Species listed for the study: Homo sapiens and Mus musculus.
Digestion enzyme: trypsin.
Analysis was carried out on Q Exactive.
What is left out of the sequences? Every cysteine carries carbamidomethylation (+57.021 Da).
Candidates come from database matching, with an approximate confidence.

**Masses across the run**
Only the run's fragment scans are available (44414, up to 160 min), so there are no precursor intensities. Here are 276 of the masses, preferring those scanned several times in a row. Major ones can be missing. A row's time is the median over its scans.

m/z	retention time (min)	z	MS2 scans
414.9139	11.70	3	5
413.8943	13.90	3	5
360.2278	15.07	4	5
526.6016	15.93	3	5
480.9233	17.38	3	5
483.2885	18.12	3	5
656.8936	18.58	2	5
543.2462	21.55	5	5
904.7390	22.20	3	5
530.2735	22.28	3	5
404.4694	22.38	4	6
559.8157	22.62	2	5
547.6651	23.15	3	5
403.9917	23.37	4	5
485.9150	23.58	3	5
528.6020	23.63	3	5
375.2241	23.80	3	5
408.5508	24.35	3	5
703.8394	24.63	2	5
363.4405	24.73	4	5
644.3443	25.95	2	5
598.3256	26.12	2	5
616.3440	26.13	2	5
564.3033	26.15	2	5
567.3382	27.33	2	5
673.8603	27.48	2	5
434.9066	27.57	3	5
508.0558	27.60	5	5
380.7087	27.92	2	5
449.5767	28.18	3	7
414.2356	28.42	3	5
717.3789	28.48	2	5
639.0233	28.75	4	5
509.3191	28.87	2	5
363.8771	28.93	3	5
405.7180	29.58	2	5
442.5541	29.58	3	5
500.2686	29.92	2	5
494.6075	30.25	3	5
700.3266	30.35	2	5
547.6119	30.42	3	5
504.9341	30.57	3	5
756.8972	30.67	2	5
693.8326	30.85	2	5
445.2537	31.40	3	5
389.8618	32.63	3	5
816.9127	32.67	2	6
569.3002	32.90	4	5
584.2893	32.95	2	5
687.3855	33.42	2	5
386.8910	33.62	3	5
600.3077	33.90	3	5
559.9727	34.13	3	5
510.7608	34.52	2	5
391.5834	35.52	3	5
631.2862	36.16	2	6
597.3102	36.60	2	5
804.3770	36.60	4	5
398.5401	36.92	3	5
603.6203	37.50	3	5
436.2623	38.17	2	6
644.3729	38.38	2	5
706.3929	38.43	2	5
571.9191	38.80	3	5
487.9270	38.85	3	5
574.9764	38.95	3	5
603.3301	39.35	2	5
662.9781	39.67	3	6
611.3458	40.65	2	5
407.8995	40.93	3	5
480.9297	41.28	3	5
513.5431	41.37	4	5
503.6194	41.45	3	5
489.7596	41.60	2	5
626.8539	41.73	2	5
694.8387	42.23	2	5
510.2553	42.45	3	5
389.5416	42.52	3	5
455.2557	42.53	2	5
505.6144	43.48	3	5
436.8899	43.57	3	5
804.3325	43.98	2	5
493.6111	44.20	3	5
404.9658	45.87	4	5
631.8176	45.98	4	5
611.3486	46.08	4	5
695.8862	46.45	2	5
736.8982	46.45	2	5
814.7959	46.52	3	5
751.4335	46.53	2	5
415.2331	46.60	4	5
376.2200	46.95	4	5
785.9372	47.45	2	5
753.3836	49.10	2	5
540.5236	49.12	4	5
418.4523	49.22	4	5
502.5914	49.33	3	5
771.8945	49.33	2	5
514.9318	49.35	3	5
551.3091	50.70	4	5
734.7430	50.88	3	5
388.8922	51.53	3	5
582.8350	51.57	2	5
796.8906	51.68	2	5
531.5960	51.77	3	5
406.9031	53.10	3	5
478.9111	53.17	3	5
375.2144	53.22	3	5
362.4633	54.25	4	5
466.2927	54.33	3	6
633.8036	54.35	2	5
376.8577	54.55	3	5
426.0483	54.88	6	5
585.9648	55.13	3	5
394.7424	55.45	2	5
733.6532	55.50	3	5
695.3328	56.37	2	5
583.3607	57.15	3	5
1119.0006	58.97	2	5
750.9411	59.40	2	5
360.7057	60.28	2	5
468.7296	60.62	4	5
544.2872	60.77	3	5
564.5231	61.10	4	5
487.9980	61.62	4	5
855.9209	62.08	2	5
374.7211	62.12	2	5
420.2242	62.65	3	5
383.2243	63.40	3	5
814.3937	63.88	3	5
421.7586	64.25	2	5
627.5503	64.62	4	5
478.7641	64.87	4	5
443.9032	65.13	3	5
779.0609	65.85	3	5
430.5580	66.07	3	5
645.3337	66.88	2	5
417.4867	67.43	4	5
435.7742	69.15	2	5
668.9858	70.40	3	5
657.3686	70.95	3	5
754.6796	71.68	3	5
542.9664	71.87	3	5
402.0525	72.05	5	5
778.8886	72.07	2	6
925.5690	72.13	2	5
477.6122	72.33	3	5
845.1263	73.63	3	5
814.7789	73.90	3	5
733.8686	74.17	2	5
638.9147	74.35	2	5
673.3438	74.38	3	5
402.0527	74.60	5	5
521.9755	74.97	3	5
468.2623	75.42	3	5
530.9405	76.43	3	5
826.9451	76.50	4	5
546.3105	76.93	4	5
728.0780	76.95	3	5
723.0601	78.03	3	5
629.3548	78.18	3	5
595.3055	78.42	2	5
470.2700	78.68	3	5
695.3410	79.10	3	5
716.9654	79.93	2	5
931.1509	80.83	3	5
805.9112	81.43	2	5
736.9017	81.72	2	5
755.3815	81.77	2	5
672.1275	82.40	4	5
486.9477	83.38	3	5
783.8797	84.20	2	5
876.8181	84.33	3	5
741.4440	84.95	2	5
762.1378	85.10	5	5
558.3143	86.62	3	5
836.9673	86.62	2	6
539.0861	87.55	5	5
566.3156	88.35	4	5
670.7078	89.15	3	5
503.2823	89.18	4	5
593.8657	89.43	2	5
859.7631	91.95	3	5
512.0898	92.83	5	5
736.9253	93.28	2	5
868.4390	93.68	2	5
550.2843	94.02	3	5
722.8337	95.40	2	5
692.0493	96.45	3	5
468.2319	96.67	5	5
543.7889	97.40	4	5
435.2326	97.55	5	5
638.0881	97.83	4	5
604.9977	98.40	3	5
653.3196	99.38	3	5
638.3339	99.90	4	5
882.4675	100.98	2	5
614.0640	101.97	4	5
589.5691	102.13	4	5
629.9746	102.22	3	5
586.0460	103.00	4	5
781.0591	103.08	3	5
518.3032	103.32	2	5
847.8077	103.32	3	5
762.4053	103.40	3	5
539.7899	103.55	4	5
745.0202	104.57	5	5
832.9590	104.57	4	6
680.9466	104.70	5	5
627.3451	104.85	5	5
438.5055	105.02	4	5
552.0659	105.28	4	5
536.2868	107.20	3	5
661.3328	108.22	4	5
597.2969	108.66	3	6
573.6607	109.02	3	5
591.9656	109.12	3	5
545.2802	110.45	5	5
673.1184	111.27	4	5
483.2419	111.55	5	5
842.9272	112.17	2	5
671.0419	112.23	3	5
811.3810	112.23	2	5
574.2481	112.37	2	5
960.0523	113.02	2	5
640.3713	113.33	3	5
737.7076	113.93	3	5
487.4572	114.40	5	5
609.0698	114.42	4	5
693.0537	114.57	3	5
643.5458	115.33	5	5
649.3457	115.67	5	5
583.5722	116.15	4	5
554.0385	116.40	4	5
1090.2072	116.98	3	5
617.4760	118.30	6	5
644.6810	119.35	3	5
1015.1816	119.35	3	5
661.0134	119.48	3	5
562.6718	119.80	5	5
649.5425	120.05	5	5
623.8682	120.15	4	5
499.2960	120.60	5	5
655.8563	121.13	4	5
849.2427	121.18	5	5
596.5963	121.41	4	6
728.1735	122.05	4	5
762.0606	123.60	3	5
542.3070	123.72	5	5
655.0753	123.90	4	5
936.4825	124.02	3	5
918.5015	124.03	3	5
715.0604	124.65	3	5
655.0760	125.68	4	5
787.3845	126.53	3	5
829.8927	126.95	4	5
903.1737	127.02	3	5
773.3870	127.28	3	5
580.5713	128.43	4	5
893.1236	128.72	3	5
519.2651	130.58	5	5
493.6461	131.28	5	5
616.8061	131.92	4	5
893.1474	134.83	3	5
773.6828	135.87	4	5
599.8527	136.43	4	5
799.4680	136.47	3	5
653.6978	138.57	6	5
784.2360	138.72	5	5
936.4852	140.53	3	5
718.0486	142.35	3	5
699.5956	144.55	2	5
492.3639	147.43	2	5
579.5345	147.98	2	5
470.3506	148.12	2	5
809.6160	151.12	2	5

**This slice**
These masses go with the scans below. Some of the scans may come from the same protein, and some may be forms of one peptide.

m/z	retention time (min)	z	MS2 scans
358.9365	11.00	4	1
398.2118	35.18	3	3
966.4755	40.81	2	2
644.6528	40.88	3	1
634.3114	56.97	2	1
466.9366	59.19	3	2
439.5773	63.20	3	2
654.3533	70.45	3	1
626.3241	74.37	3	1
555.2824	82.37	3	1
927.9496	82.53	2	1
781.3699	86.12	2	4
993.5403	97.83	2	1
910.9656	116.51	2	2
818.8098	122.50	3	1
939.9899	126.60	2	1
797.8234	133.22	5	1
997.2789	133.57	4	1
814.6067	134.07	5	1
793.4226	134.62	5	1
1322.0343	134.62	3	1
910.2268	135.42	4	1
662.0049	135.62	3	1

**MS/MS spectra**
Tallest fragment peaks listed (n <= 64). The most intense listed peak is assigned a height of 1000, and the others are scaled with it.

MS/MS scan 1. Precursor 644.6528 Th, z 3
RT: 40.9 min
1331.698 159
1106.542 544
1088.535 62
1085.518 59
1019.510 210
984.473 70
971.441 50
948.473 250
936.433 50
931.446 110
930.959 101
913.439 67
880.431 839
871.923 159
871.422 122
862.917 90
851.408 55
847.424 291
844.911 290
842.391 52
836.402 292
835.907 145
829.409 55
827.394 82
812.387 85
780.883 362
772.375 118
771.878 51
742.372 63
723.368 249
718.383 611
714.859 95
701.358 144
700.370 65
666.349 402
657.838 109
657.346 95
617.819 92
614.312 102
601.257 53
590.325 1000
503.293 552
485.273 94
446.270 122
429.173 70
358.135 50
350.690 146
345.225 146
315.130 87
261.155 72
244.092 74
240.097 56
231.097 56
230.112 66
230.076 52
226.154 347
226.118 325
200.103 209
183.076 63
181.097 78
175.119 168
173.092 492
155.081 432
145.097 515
Match: ATAQDNPKSATEQSGTGIR
Confidence: near certain
Other candidates: none
Peak annotations:
590.325: y6
880.431: y17(2+)
718.383: y7
503.293: y5
1106.542: y11
145.097: a2
173.092: b2
155.081: b2-18
666.349: y13(2+)
780.883: y15(2+)
226.154: internal-PK
226.118: b3-18
836.402: y16-17(2+)
847.424: y8
844.911: y16(2+)
948.473: y9
723.368: y14(2+)
1019.510: y10
200.103: internal-AQ
175.119: y1
871.923: y17-17(2+)
1331.698: y13
345.225: y3
350.690: y7-18(2+)
835.907: y16-18(2+)
701.358: y7-17
446.270: y4
871.422: y17-18(2+)
772.375: y15-17(2+)
931.446: y9-17
657.838: y13-17(2+)
614.312: internal-PKSATE
930.959: y18(2+)
714.859: y14-17(2+)
657.346: y13-18(2+)
485.273: internal-PKSAT
617.819: y12(2+)
315.130: internal-AQD
244.092: internal-QD
984.473: b10
429.173: internal-AQDN
913.439: b9
700.370: y7-18
1088.535: y11-18
1085.518: b11
231.097: internal-TE
829.409: y8-18
601.257: b6
230.076: internal-DN
771.878: y15-18(2+)
358.135: internal-QDN

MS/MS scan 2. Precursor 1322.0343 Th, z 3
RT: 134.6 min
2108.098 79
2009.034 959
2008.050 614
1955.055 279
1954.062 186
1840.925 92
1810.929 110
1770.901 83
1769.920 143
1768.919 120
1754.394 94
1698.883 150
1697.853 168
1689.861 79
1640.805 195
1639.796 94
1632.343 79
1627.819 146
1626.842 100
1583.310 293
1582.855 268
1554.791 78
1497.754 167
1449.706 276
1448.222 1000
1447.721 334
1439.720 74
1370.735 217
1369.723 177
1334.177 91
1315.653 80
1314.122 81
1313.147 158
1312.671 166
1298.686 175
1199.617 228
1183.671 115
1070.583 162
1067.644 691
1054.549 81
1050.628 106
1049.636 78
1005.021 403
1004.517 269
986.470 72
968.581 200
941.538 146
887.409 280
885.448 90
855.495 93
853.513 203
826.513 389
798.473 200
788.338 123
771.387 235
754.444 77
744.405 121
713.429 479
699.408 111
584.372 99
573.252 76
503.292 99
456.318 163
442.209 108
Match: TLKIQDVGLVPMGGVMSGAVPAAAAQ(+0.98)EAVEEDIPIAKER picked at isotope +2
Confidence: very likely
Other candidates: none
Peak annotations:
1448.222: y29(2+)
2009.034: y19
1067.644: b10
713.429: y6
1005.021: y19(2+)
826.513: y7
1955.055: b20+i
1199.617: y10
1370.735: y12+i
968.581: b9
798.473: b7
1954.062: b20
1369.723: y12
1298.686: y11
1497.754: y30(2+)
456.318: b4
1070.583: y9
1698.883: y15
941.538: y8
1627.819: y14
1769.920: y16
699.408: b6
1050.628: b10-17
584.372: b5
503.292: y4
855.495: b8
1840.925: y17
1334.177: y27(2+)
885.448: y16(2+)
1054.549: y20(2+)
1632.343: y33(2+)
1689.861: y34(2+)
2108.098: y20
1049.636: b10-18
573.252: internal-PMGGVM
1439.720: y29-17(2+)

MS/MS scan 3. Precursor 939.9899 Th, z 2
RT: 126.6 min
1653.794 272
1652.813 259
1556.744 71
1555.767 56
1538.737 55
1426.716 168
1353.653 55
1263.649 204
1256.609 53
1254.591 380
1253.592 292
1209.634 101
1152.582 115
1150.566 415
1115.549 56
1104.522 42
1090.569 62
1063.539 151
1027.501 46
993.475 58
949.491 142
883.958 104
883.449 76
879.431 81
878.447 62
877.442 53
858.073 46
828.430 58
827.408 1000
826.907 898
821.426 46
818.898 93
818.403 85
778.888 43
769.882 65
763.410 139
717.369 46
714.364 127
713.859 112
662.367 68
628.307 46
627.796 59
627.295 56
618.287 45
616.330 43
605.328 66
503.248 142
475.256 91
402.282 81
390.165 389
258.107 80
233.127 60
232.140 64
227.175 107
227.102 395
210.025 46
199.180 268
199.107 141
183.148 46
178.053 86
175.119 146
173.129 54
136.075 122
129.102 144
Match: ILPEYLSNWTMEKVR
Confidence: near certain
Other candidates: none
Peak annotations:
827.408: y13(2+)+i
826.907: y13(2+)
1150.566: y9
227.102: internal-PE
390.165: internal-PEY
199.180: a2
1652.813: y13
1263.649: y10
1426.716: y11
1063.539: y8
175.119: y1
503.248: internal-LPEY
949.491: y7
199.107: internal-PE-28
763.410: y6
714.364: y11(2+)+i
136.075: imm. Y
713.859: y11(2+)
227.175: b2
883.958: y14(2+)+i
818.898: y13-17(2+)+i
818.403: y13-17(2+)
402.282: y3
883.449: y14(2+)
662.367: y5
1555.767: y12
1538.737: y12-17
616.330: b5

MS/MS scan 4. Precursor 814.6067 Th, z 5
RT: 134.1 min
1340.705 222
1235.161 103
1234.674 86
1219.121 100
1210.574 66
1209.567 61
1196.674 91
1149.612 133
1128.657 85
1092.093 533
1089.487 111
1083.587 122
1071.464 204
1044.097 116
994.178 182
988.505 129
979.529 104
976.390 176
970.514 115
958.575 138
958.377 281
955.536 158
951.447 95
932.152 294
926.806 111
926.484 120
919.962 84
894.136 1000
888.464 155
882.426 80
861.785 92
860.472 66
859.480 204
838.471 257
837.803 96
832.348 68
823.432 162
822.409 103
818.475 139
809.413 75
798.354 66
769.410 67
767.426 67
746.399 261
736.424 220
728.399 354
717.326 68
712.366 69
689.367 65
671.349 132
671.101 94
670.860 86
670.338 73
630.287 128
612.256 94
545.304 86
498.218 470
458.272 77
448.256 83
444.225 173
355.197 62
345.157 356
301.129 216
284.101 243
Match: CIAVGESDGSIWNPDGIDPKELEDFKLQHGSILGFPK
Confidence: near certain
Other candidates: none
Peak annotations:
894.136: y24(3+)
1092.093: y19(2+)
498.218: internal-PDGID
345.157: b3
728.399: y19(3+)
932.152: y25(3+)
1340.705: y24(2+)
736.424: y13(2+)
301.129: internal-WN
1071.464: b11-18
994.178: y26(3+)
976.390: b10
444.225: b4
823.432: y22(3+)
955.536: y9
818.475: y8
1149.612: y20(2+)
630.287: b6
1083.587: y10
970.514: y17-18(2+)
1089.487: b11
979.529: y17(2+)
861.785: y23(3+)
1196.674: y11
1234.674: y22(2+)
448.256: y4
717.326: b7
832.348: b8
355.197: internal-PKE

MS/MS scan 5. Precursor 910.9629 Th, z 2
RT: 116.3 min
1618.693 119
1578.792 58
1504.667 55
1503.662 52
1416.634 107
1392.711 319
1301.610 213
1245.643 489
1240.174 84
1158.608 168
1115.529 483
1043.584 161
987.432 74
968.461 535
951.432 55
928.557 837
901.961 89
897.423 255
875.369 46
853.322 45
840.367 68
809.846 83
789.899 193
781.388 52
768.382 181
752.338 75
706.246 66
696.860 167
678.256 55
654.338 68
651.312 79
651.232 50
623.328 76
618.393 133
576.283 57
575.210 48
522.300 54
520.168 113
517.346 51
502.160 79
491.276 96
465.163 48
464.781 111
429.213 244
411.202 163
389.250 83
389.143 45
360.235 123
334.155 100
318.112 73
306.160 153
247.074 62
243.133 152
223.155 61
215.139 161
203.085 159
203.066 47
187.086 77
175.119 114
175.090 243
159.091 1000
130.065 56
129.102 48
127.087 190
Match: ELWFSDDPNVTKTLR
Confidence: near certain
Other candidates: none
Peak annotations:
159.091: imm. W
928.557: y8
1245.643: y11
1392.711: y12
429.213: b3
789.899: y13(2+)
1158.608: y10
696.860: y12(2+)
411.202: b3-18
215.139: a2
1043.584: y9
306.160: internal-WF-28
243.133: b2
618.393: y5
175.119: y1
464.781: y8(2+)
334.155: internal-WF
901.961: p-18(2+)
389.250: y3
623.328: y11(2+)
1578.792: y13
576.283: b4
522.300: y9(2+)
781.388: y13-17(2+)
517.346: y4
465.163: internal-FSDD
203.066: internal-SD
Apparently also in the isolation window: AMDSDWFAENYMGRK [z=2] - b2 203.085, b3 318.112, y3 360.235, y4 491.276, b5 520.168, y5 654.338, b6 706.246, y6 768.382, b7 853.322, y7 897.423, y8 968.461, y9 1115.529, y10 1301.610, y11 1416.634, y12 1503.662, y13 1618.693

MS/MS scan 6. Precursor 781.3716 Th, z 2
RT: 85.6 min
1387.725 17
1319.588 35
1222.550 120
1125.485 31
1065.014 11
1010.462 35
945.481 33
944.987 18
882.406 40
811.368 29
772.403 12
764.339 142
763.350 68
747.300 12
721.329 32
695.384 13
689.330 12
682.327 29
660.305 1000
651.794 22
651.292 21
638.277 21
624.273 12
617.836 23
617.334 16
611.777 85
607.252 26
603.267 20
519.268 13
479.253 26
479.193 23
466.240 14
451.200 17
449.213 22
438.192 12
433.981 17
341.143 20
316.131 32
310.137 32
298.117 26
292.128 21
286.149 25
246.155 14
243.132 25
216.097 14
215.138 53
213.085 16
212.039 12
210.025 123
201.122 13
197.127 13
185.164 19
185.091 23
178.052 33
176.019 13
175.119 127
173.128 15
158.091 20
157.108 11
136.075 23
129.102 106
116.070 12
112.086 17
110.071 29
Match: ELPPDQAEYCIAR
Confidence: near certain
Other candidates: none
Peak annotations:
660.305: y11(2+)
175.119: y1
1222.550: y10
611.777: y10(2+)
215.138: a2
882.406: y7
1319.588: y11
1010.462: y8
310.137: internal-PPD
1125.485: y9
682.327: y5
811.368: y6
243.132: b2
136.075: imm. Y
185.091: internal-PD-28
651.794: y11-17(2+)
638.277: internal-PPDQAE
651.292: y11-18(2+)
341.143: internal-PDQ
603.267: y10-17(2+)
158.091: y1-17
112.086: imm. R-17
213.085: internal-PD
246.155: y2
519.268: y4
438.192: internal-PPDQ
157.108: y1-18

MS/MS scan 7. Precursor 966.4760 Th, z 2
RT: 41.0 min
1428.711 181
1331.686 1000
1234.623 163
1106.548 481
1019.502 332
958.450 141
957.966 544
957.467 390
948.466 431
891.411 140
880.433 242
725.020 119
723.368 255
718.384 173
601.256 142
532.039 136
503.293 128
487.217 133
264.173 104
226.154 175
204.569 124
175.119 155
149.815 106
The same neutral mass as scan 1, in a different charge state and at about the same time. Recurring here: scan 1's y5, y7, y9, y10, y11, y13, y14(2+) and y17(2+).
Match: ATAQDNPKSATEQSGTGIR
Confidence: near certain
Other candidates: none
Peak annotations:
1331.686: y13
957.966: p-17(2+)
1106.548: y11
948.466: y9
957.467: p-18(2+)
1019.502: y10
723.368: y14(2+)
880.433: y17(2+)
1428.711: y14-17
226.154: internal-PK
718.384: y7
1234.623: y12
175.119: y1
601.256: b6
487.217: b5
503.293: y5

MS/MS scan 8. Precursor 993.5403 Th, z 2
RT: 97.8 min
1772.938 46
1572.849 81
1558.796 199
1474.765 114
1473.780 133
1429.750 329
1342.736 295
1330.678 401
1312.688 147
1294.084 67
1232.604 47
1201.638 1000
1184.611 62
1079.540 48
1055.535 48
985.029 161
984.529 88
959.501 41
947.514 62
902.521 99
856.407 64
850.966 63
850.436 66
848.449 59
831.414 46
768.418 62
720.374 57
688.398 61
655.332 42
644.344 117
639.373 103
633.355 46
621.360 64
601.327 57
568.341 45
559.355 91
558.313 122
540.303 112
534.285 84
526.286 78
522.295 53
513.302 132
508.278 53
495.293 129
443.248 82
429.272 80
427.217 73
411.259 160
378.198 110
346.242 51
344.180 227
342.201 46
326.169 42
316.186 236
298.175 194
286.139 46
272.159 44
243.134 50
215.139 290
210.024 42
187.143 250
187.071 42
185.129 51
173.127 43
Match: EGVKVMPNAIVQSVGVSSGK
Confidence: near certain
Other candidates: none
Peak annotations:
1342.736: y14
985.029: p-17(2+)
1473.780: y15
513.302: b5
495.293: b5-18
644.344: b6
378.198: y4
984.529: p-18(2+)
534.285: y6
1572.849: y16
850.966: y17(2+)
947.514: y10
848.449: y9
522.295: y11-17(2+)
831.414: y9-17
286.139: b3
633.355: y7
187.071: b2
Apparently also in the isolation window: TITLEVEPSDTIENVKAK [z=2] - b2 215.139, b3 316.186, y3 346.242, b4 429.272, b5 558.313, y5 559.355, y6 688.398, y11 1201.638, y12 1330.678, y13 1429.750, y14 1558.796

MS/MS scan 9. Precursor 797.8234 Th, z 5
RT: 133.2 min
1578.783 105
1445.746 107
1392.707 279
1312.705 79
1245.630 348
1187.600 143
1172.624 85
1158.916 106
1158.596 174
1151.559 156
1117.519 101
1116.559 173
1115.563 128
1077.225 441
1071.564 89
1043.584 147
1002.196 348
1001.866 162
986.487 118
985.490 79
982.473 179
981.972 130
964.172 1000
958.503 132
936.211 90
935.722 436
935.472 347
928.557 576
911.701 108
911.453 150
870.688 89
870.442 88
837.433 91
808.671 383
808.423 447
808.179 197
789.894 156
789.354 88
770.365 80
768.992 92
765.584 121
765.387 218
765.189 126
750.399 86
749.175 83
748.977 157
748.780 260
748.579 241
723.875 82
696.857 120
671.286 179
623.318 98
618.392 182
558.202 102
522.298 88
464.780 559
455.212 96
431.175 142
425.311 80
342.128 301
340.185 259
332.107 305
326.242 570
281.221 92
Against scan 5, this peptide measures about 2164.17 Da heavier. The peaks in common include scan 5's y9(2+), y10, y11, y11(2+), y12, y12(2+), y13 and y13(2+).
Match: VLIVSEDPELPYMRPPLSKELWFSDDPNVTKTLR
Confidence: very likely
Other candidates: none
Peak annotations:
964.172: y24(3+)
928.557: y8
326.242: b3
464.780: y8(2+)
1077.225: y27(3+)
1002.196: y25(3+)+i
1245.630: y11
332.107: internal-SED
342.128: internal-EDP
1392.707: y12
340.185: internal-PEL
618.392: y5
1158.596: y10
1001.866: y25(3+)
789.894: y13(2+)
1043.584: y9
1187.600: y30(3+)
431.175: internal-VSED
1115.563: y28(3+)
696.857: y12(2+)
1445.746: y24(2+)
1578.783: y13
623.318: y11(2+)
455.212: internal-DPEL
837.433: y14-18(2+)
870.442: b15(2+)
522.298: y9(2+)
425.311: b4

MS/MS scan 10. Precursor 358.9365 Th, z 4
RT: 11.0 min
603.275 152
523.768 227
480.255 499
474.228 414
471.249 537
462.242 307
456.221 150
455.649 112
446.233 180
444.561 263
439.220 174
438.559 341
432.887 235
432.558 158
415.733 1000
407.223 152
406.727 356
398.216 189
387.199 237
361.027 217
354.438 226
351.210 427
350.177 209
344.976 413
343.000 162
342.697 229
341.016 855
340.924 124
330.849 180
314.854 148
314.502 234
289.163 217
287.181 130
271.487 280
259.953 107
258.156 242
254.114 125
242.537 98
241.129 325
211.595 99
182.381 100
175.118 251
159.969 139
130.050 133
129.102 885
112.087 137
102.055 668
Match: TRESEEQKRNR
Confidence: near certain
Other candidates: none
Peak annotations:
415.733: y6(2+)
102.055: imm. E
471.249: y7-18(2+)
480.255: y7(2+)
351.210: y5(2+)
474.228: b4
406.727: y6-18(2+)
241.129: b2-17
444.561: y10(3+)
175.118: y1
258.156: b2
387.199: b3
342.697: y5-17(2+)
523.768: y8(2+)
354.438: p-18(4+)
289.163: y2
446.233: a4
407.223: y6-17(2+)
603.275: b5
456.221: b4-18
112.087: imm. R-17
287.181: y4(2+)

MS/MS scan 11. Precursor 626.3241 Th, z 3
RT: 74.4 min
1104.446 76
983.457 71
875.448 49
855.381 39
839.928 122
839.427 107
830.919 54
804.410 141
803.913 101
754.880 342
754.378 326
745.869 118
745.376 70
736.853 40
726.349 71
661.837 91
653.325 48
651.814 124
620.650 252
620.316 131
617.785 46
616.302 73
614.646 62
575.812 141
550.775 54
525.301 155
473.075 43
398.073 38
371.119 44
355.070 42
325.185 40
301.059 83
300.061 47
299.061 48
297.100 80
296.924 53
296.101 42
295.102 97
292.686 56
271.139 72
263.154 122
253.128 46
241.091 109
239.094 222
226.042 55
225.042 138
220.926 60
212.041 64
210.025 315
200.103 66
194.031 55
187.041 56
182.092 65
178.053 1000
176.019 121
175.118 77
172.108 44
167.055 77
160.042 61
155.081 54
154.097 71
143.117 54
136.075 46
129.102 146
Match: QAAVGQGDFHLLDHRGR
Confidence: near certain
Other candidates: none
Peak annotations:
754.880: y13(2+)+i
754.378: y13(2+)
620.650: p-17(3+)
525.301: y4
804.410: y14(2+)+i
575.812: y9(2+)
620.316: p-18(3+)
839.928: y15(2+)+i
263.154: y4(2+)
745.869: y13-17(2+)
839.427: y15(2+)
803.913: y14(2+)
661.837: y11(2+)
175.118: y1
271.139: b3
200.103: b2
182.092: b2-18
830.919: y15-17(2+)
653.325: y11-17(2+)
253.128: b3-18
172.108: a2
736.853: b14-17(2+)

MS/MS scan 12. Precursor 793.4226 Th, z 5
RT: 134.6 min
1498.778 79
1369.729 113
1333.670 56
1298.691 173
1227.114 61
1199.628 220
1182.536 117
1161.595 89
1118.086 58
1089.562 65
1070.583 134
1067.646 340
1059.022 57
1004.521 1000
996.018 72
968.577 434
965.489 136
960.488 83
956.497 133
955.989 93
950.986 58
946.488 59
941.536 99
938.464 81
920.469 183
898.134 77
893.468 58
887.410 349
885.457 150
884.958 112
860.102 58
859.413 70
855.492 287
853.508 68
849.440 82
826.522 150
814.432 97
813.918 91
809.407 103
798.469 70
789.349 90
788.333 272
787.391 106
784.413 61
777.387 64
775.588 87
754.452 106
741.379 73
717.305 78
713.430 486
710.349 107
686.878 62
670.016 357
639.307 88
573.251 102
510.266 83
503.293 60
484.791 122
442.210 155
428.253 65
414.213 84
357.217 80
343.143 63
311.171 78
Match: TLKIQDVGLVPMGGVMSGAVPAAAAQEAVEEDIPIAKER picked at isotope +2
Confidence: near certain
Other candidates: none
Peak annotations:
1004.521: y19(2+)
713.430: y6
968.577: b9
670.016: y19(3+)
1067.646: b10
855.492: b8
1199.628: y10
920.469: y17(2+)
1298.691: y11
442.210: internal-PMGGV
826.522: y7
885.457: y16(2+)+i
965.489: y29(3+)
1070.583: y9
956.497: y18(2+)+i
484.791: b9(2+)
1369.729: y12
884.958: y16(2+)
573.251: internal-PMGGVM
941.536: y8
955.989: y18(2+)
813.918: y14(2+)
1161.595: y23(2+)
510.266: internal-PAAAAQ
849.440: y15(2+)
357.217: y6(2+)
1498.778: y13
311.171: internal-PAAA
741.379: y13-17(2+)
996.018: y19-17(2+)
798.469: b7
1089.562: y21(2+)
428.253: b8(2+)
343.143: internal-PMGG
1227.114: y24(2+)
503.293: y4
1118.086: y22(2+)
1333.670: y27(2+)

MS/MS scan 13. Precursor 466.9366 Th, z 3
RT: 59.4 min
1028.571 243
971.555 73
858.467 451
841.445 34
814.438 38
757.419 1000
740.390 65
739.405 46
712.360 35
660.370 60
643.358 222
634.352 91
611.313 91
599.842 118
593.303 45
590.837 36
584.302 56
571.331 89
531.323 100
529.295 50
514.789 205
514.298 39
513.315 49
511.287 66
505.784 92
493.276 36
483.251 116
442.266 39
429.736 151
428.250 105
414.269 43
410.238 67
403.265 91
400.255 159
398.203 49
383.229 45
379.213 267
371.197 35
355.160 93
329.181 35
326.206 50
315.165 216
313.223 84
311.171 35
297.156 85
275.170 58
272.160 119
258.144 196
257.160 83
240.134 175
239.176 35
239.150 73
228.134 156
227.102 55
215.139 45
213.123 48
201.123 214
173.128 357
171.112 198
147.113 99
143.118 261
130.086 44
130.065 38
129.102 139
Match: ISGLGLTPEQKQK
Confidence: near certain
Other candidates: none
Peak annotations:
757.419: y6
858.467: y7
173.128: a2
379.213: y6(2+)
143.118: internal-GL-28
1028.571: y9
643.358: y12(2+)
315.165: internal-SGLG
201.123: b2
514.789: y9(2+)
171.112: internal-GL
258.144: b3
240.134: b3-18
400.255: a5
228.134: internal-GLG
429.736: y7(2+)
129.102: y1-18
272.160: internal-GLT
599.842: y11(2+)
428.250: b5
531.323: y4
147.113: y1
355.160: internal-PEQ
505.784: y9-18(2+)
634.352: y12-18(2+)
611.313: internal-PEQKQ
403.265: y3
571.331: y10(2+)
257.160: y2-18
971.555: y8
410.238: b5-18
740.390: y6-17
660.370: y5
275.170: y2
227.102: internal-PE
513.315: y4-18
739.405: y6-18
215.139: internal-LT
130.086: y1-17
514.298: y4-17
590.837: y11-18(2+)
841.445: y7-17

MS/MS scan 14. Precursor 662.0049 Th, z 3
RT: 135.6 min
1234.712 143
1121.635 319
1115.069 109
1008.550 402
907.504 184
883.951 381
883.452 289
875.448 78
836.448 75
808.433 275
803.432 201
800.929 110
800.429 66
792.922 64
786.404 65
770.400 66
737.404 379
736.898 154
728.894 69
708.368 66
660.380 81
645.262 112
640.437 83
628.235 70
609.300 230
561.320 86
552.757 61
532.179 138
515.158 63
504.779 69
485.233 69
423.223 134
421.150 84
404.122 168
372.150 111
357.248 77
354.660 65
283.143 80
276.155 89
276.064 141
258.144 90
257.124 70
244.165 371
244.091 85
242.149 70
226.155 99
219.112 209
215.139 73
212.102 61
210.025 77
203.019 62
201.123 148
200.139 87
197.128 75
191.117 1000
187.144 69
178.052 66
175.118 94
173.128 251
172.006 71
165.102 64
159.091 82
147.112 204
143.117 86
Match: AFCDQQLLTVAKWFEK
Confidence: near certain
Other candidates: none
Peak annotations:
191.117: a2
1008.550: y8
883.951: y14(2+)+i
737.404: y5
1121.635: y9
883.452: y14(2+)
808.433: y6
173.128: internal-TV-28
609.300: y4
219.112: b2
147.112: y1
803.432: y13(2+)
907.504: y7
404.122: internal-CDQ
201.123: internal-TV
1234.712: y10
276.064: internal-CD
532.179: internal-CDQQ
423.223: y3
372.150: internal-DQQ
258.144: y2-18
276.155: y2
200.139: internal-AK
561.320: y9(2+)
244.091: internal-DQ
159.091: imm. W
197.128: internal-LT-18
215.139: internal-LT
242.149: internal-QL
257.124: internal-QQ
485.233: internal-DQQL
187.144: internal-LT-28
504.779: y8(2+)

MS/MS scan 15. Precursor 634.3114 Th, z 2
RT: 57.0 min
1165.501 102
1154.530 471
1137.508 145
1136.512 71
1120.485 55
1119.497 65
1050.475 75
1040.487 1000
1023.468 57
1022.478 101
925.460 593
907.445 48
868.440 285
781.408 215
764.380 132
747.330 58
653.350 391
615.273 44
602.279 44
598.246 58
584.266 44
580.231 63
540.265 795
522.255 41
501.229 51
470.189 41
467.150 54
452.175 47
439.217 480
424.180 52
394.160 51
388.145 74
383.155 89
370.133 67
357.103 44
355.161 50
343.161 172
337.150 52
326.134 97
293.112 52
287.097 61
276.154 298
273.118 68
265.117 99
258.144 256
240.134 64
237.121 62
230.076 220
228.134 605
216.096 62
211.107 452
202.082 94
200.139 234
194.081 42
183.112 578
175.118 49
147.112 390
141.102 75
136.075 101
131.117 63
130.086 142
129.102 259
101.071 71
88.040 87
Match: LNDGSQITYEK
Confidence: near certain
Other candidates: none
Peak annotations:
1040.487: y9
540.265: y4
228.134: b2
925.460: y8
439.217: y3
1154.530: y10
211.107: b2-17
653.350: y5
147.112: y1
276.154: y2
868.440: y7
129.102: y1-18
258.144: y2-18
200.139: a2
230.076: internal-ND
781.408: y6
343.161: b3
1137.508: y10-17
130.086: y1-17
764.380: y6-17
136.075: imm. Y
1022.478: y9-18
265.117: internal-TY
326.134: b3-17
202.082: internal-ND-28
383.155: b4-17
88.040: imm. D
388.145: internal-DGSQ
101.071: imm. Q
1136.512: y10-18
273.118: internal-GSQ
237.121: internal-TY-28
216.096: internal-SQ
287.097: internal-NDG
598.246: b6-17
1023.468: y9-17
293.112: internal-YE
394.160: internal-TYE
907.445: y8-18
615.273: b6
522.255: y4-18
470.189: b5-17

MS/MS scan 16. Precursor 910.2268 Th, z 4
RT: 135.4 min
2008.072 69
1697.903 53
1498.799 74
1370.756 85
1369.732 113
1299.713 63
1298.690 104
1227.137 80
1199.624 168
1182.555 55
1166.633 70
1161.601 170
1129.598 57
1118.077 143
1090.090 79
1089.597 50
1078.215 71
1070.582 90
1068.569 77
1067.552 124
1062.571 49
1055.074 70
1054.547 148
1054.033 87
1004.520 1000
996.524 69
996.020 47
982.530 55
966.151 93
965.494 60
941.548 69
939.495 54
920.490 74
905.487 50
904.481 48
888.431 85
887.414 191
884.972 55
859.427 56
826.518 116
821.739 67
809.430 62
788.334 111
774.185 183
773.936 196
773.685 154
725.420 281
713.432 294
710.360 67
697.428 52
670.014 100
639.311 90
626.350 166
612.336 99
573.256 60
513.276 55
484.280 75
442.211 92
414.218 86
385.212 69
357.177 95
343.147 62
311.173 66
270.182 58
Match: IQDVGLVPMGGVM(+15.99)SGAVPAAAAQEAVEEDIPIAKER picked at isotope +3
Confidence: likely
Other candidates: IQDVGLVPM(+15.99)GGVMSGAVPAAAAQEAVEEDIPIAKER picked at isotope +3 - long shot
Peak annotations (first sequence):
1004.520: y19(2+)
713.432: y6
725.420: b7
1161.601: y23(2+)
1199.624: y10
626.350: b6
1118.077: y22(2+)
1067.552: b11
826.518: y7
1369.732: y12
1298.690: y11
670.014: y19(3+)
357.177: b3
442.211: internal-PMGGV
1070.582: y9
1498.799: y13
920.490: y17(2+)
1166.633: b12
2008.072: y19
385.212: internal-DVGL
941.548: y8
996.524: y19-17(2+)+i
311.173: internal-PAAA
343.147: internal-PMGG
270.182: internal-VGL
513.276: b5
884.972: y16(2+)
1697.903: y15
697.428: a7
996.020: y19-17(2+)

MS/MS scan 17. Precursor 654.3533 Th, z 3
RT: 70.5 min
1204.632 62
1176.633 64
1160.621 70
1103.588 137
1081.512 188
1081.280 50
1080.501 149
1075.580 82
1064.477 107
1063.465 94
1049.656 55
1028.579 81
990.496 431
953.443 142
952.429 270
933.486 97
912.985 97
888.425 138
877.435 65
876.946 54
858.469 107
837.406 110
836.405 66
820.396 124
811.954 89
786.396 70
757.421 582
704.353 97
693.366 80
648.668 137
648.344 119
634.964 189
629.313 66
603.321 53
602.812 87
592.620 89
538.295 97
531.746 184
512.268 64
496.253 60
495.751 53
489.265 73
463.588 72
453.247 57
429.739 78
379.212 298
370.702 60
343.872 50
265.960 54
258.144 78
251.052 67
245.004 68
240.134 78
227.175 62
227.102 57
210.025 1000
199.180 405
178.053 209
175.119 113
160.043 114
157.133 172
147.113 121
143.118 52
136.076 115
Against scan 13, this peptide measures about 562.25 Da heavier. Shared peaks include that scan's y1, y6, y6(2+), y7, y7(2+) and y9. Shifted by that mass: that scan's b3 to 820.396 (b7 here), b5 to 990.496 (b9 here).
Match: YNERISGLGLTPEQKQK
Confidence: very likely
Other candidates: none
Peak annotations:
757.421: y6
990.496: b9
379.212: y6(2+)
648.668: p-17(3+)
1103.588: b10
820.396: b7
147.113: y1
648.344: p-18(3+)
136.076: imm. Y
858.469: y7
933.486: b8
602.812: b11(2+)
1028.579: y9
429.739: y7(2+)
258.144: y2-17
1176.633: a11
1204.632: b11
370.702: y6-17(2+)
496.253: b9(2+)+i
495.751: b9(2+)

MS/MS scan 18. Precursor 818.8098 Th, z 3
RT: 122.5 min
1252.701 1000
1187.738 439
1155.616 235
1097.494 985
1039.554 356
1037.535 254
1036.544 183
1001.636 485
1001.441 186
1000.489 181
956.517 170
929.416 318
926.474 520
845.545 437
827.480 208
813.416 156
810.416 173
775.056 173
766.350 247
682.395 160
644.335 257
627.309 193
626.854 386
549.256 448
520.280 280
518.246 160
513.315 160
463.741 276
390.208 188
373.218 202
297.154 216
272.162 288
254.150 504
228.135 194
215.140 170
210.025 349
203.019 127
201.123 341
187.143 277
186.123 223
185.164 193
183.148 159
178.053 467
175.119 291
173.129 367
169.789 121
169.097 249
Match: EGVKVMPNAIVQSVGVSSGKLLIK picked at isotope +1
Confidence: very likely
Other candidates: none
Peak annotations:
926.474: b9
1001.636: y10
1187.738: y12
845.545: y8
1039.554: b10
520.280: b10(2+)
187.143: y3(2+)
463.741: b9(2+)
644.335: b6
627.309: b6-17

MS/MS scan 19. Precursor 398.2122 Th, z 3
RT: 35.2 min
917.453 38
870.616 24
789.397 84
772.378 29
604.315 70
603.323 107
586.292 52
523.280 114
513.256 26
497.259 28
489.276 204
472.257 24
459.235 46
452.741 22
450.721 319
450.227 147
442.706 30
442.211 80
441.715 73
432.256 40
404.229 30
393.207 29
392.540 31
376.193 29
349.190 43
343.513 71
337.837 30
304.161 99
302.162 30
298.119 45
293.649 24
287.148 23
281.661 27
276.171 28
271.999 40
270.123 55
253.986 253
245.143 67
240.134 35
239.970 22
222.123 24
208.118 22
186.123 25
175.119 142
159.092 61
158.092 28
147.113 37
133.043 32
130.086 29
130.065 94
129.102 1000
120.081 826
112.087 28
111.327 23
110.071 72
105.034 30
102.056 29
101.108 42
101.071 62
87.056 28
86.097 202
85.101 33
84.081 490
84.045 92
Match: FKQWNGKER
Confidence: near certain
Other candidates: none
Peak annotations:
120.081: imm. F
84.081: imm. K-17
450.721: y7-17(2+)
489.276: y4
450.227: y7-18(2+)
175.119: y1
523.280: y8(2+)
603.323: y5
304.161: y2
84.045: imm. E-18
789.397: y6
245.143: y4(2+)
101.071: imm. Q
159.092: imm. W
586.292: y5-17
459.235: y7(2+)
349.190: y8(3+)
101.108: imm. K
432.256: y3
917.453: y7
392.540: p-17(3+)
404.229: b3
302.162: y5(2+)
772.378: y6-17
102.056: imm. E
87.056: imm. N
112.087: imm. R-17
158.092: y1-17
276.171: b2
186.123: internal-GK
293.649: y5-17(2+)
472.257: y4-17
287.148: b4-17(2+)
208.118: y3-17(2+)

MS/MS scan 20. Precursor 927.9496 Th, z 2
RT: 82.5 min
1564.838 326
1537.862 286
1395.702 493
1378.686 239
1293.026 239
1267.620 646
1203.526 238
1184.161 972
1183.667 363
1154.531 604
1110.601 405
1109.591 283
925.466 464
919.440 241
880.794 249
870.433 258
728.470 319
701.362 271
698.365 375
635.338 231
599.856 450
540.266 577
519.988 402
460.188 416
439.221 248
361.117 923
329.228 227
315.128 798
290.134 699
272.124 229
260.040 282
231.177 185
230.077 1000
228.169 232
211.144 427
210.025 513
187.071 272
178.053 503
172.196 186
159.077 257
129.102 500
Relative to scan 15, this peptide measures about 587.28 Da heavier. Recurring here: scan 15's y3, y4, y8 and y10.
Match: DNMVKLNDGSQITYEK
Confidence: near certain
Other candidates: none
Peak annotations:
230.077: b2
361.117: b3
1267.620: y11
1154.531: y10
540.266: y4
129.102: y1-18
1395.702: y12
925.466: y8
460.188: b4
698.365: y12(2+)
701.362: b6
870.433: y15(2+)
439.221: y3
919.440: p-17(2+)
1378.686: y12-17
228.169: internal-VK
635.338: y5-18

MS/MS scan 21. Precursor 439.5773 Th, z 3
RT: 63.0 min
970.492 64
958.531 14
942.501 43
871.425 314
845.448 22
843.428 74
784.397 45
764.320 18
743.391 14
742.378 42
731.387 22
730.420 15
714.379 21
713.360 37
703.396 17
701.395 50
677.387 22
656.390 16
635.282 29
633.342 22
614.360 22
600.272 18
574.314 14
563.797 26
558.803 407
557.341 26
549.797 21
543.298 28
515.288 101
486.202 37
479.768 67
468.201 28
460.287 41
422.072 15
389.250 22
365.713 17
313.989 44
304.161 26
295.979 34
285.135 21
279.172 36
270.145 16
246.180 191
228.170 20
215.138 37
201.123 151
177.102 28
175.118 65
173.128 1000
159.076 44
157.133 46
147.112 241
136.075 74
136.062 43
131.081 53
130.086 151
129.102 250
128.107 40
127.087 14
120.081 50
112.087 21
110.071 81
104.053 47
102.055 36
Match: SLSAIDRAGAEVK
Confidence: near certain
Other candidates: none
Peak annotations:
173.128: a2
558.803: y11(2+)
129.102: y1-18
147.112: y1
246.180: y2
130.086: y1-17
201.123: b2
515.288: y10(2+)
479.768: y9(2+)
131.081: internal-SA-28
159.076: internal-SA
942.501: b10
102.055: imm. E
845.448: y8
549.797: y11-18(2+)
112.087: imm. R-17
228.170: y2-18
365.713: y7(2+)
270.145: b3-18
730.420: y7
574.314: y6
958.531: y9
Apparently also in the isolation window: HFNSMSGPATLR [z=3] - y1 175.118, b2 285.135, y3 389.250, y4 460.287, y5 557.341, y6 614.360, y7 701.395

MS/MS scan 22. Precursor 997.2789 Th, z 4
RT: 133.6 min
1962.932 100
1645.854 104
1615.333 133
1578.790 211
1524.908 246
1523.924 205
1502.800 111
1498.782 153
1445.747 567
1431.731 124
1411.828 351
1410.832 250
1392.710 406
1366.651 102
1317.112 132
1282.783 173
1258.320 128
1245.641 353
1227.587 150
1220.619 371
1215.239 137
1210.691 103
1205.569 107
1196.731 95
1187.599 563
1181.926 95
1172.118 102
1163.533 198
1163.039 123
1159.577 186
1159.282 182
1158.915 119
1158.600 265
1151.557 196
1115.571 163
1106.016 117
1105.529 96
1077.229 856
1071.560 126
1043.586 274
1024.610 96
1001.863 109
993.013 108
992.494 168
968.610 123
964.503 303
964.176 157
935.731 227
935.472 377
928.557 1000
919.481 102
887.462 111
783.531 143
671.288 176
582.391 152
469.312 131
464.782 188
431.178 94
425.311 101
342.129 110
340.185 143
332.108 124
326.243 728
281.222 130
Match: VLIVSEDPELPYMRPPLSKELWFSDDPNVTKTLR picked at isotope +1
Confidence: very likely
Other candidates: none
Peak annotations:
928.557: y8
1077.229: y27(3+)
326.243: b3
1445.747: y24(2+)
1187.599: y30(3+)
1392.710: y12
1220.619: y31(3+)
1245.641: y11
964.503: b9-18
1043.586: y9
1158.600: y10
1578.790: y13
464.782: y8(2+)
1115.571: y28(3+)
964.176: y24(3+)
340.185: internal-PEL
1615.333: y27(2+)
1258.320: y32(3+)
332.108: internal-SED
342.129: internal-EDP
1001.863: y25(3+)
1172.118: y20(2+)
425.311: b4
431.178: internal-VSED

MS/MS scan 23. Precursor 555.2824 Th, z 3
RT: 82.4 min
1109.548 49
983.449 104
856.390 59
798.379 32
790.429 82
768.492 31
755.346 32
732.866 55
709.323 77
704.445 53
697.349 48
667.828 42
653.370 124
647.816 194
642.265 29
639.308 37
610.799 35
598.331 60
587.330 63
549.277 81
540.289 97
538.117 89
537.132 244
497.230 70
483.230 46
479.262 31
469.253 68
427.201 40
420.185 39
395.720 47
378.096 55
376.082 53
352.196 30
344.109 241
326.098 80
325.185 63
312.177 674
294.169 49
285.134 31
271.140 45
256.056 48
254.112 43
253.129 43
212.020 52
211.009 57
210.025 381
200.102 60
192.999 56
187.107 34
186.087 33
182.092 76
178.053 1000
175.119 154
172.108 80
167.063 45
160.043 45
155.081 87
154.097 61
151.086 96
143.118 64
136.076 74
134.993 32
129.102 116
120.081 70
Compared with scan 11, this peptide measures about 213.13 Da lighter. The peaks in common include that scan's b2, b3 and y1. Moved by the same mass, divided by the ion's charge: that scan's y4 to 312.177 (y2 here), y9(2+) to 469.253 (y7(2+) here), y13(2+) to 647.816 (y11(2+) here), y14(2+) to 697.349 (y12(2+) here), y15(2+) to 732.866 (y13(2+) here).
Match: QAAVGQGDFHLLDHR
Confidence: near certain
Other candidates: none
Peak annotations:
312.177: y2
647.816: y11(2+)
175.119: y1
653.370: y5
540.289: y4
790.429: y6
549.277: p-18(3+)
172.108: a2
709.323: b8-18
182.092: b2-18
120.081: imm. F
497.230: b10-18(2+)
469.253: y7(2+)
200.102: b2
856.390: b9-18
732.866: y13(2+)
1109.548: y9
294.169: y2-18
697.349: y12(2+)
395.720: y6(2+)
271.140: b3
254.112: b3-17
253.129: b3-18
667.828: b13-18(2+)
427.201: y3
639.308: y11-17(2+)
610.799: b12-17(2+)
186.087: internal-GQ
285.134: internal-FH
479.262: internal-HLLD
352.196: b4-18

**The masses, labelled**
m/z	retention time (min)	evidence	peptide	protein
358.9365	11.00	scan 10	TRESEEQKRNR	GLUD1
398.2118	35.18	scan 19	FKQWNGKER	AIFM1
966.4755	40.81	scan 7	ATAQDNPKSATEQSGTGIR	AIFM1
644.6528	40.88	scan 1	ATAQDNPKSATEQSGTGIR	AIFM1
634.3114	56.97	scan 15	LNDGSQITYEK	AIFM1
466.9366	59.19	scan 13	ISGLGLTPEQKQK	AIFM1
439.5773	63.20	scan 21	SLSAIDRAGAEVK	AIFM1
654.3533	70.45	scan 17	YNERISGLGLTPEQKQK	AIFM1
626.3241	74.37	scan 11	QAAVGQGDFHLLDHRGR	SCO2
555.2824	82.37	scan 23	QAAVGQGDFHLLDHR	SCO2
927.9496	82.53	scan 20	DNMVKLNDGSQITYEK	AIFM1
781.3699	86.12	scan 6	ELPPDQAEYCIAR	ACTN4 (or a close relative)
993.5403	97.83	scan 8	EGVKVMPNAIVQSVGVSSGK	AIFM1
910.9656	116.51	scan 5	ELWFSDDPNVTKTLR	AIFM1
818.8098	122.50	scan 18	EGVKVMPNAIVQSVGVSSGKLLIK picked at isotope +1	AIFM1
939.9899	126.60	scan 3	ILPEYLSNWTMEKVR	AIFM1
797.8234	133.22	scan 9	VLIVSEDPELPYMRPPLSKELWFSDDPNVTKTLR	AIFM1
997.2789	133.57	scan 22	VLIVSEDPELPYMRPPLSKELWFSDDPNVTKTLR picked at isotope +1	AIFM1
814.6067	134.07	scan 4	CIAVGESDGSIWNPDGIDPKELEDFKLQHGSILGFPK	GLUD1 (or a close relative)
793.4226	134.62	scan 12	TLKIQDVGLVPMGGVMSGAVPAAAAQEAVEEDIPIAKER picked at isotope +2	MRPL12
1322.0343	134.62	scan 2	TLKIQDVGLVPMGGVMSGAVPAAAAQ(+0.98)EAVEEDIPIAKER picked at isotope +2	MRPL12
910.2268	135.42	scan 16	IQDVGLVPMGGVM(+15.99)SGAVPAAAAQEAVEEDIPIAKER picked at isotope +3 (site uncertain)	MRPL12
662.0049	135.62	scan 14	AFCDQQLLTVAKWFEK	QRSL1

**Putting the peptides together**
- Scans 1, 3, 5, 7, 8, 9, 13, 15, 17, 18, 19, 20, 21 and 22: 12 peptides of Apoptosis-inducing factor 1, mitochondrial (AIFM1, O95831). These scans cover residues 95-111, 159-201, 240-255, 266-278, 343-357, 359-382 and 511-529 of its 613 residues.
- Scans 2, 12 and 16: 2 peptides of Large ribosomal subunit protein bL12m (MRPL12, P52815). These scans cover residues 89-127 of its 198 residues.
- Scans 4 and 10: 2 peptides of Glutamate dehydrogenase 1, mitochondrial (GLUD1, P00367). These scans cover residues 91-101 and 327-363 of its 558 residues. 1 of the peptides could also come from a close relative.
- Scans 11 and 23: 2 peptides of Protein SCO2 homolog, mitochondrial (SCO2, O43819). These scans cover residues 96-112 of its 266 residues.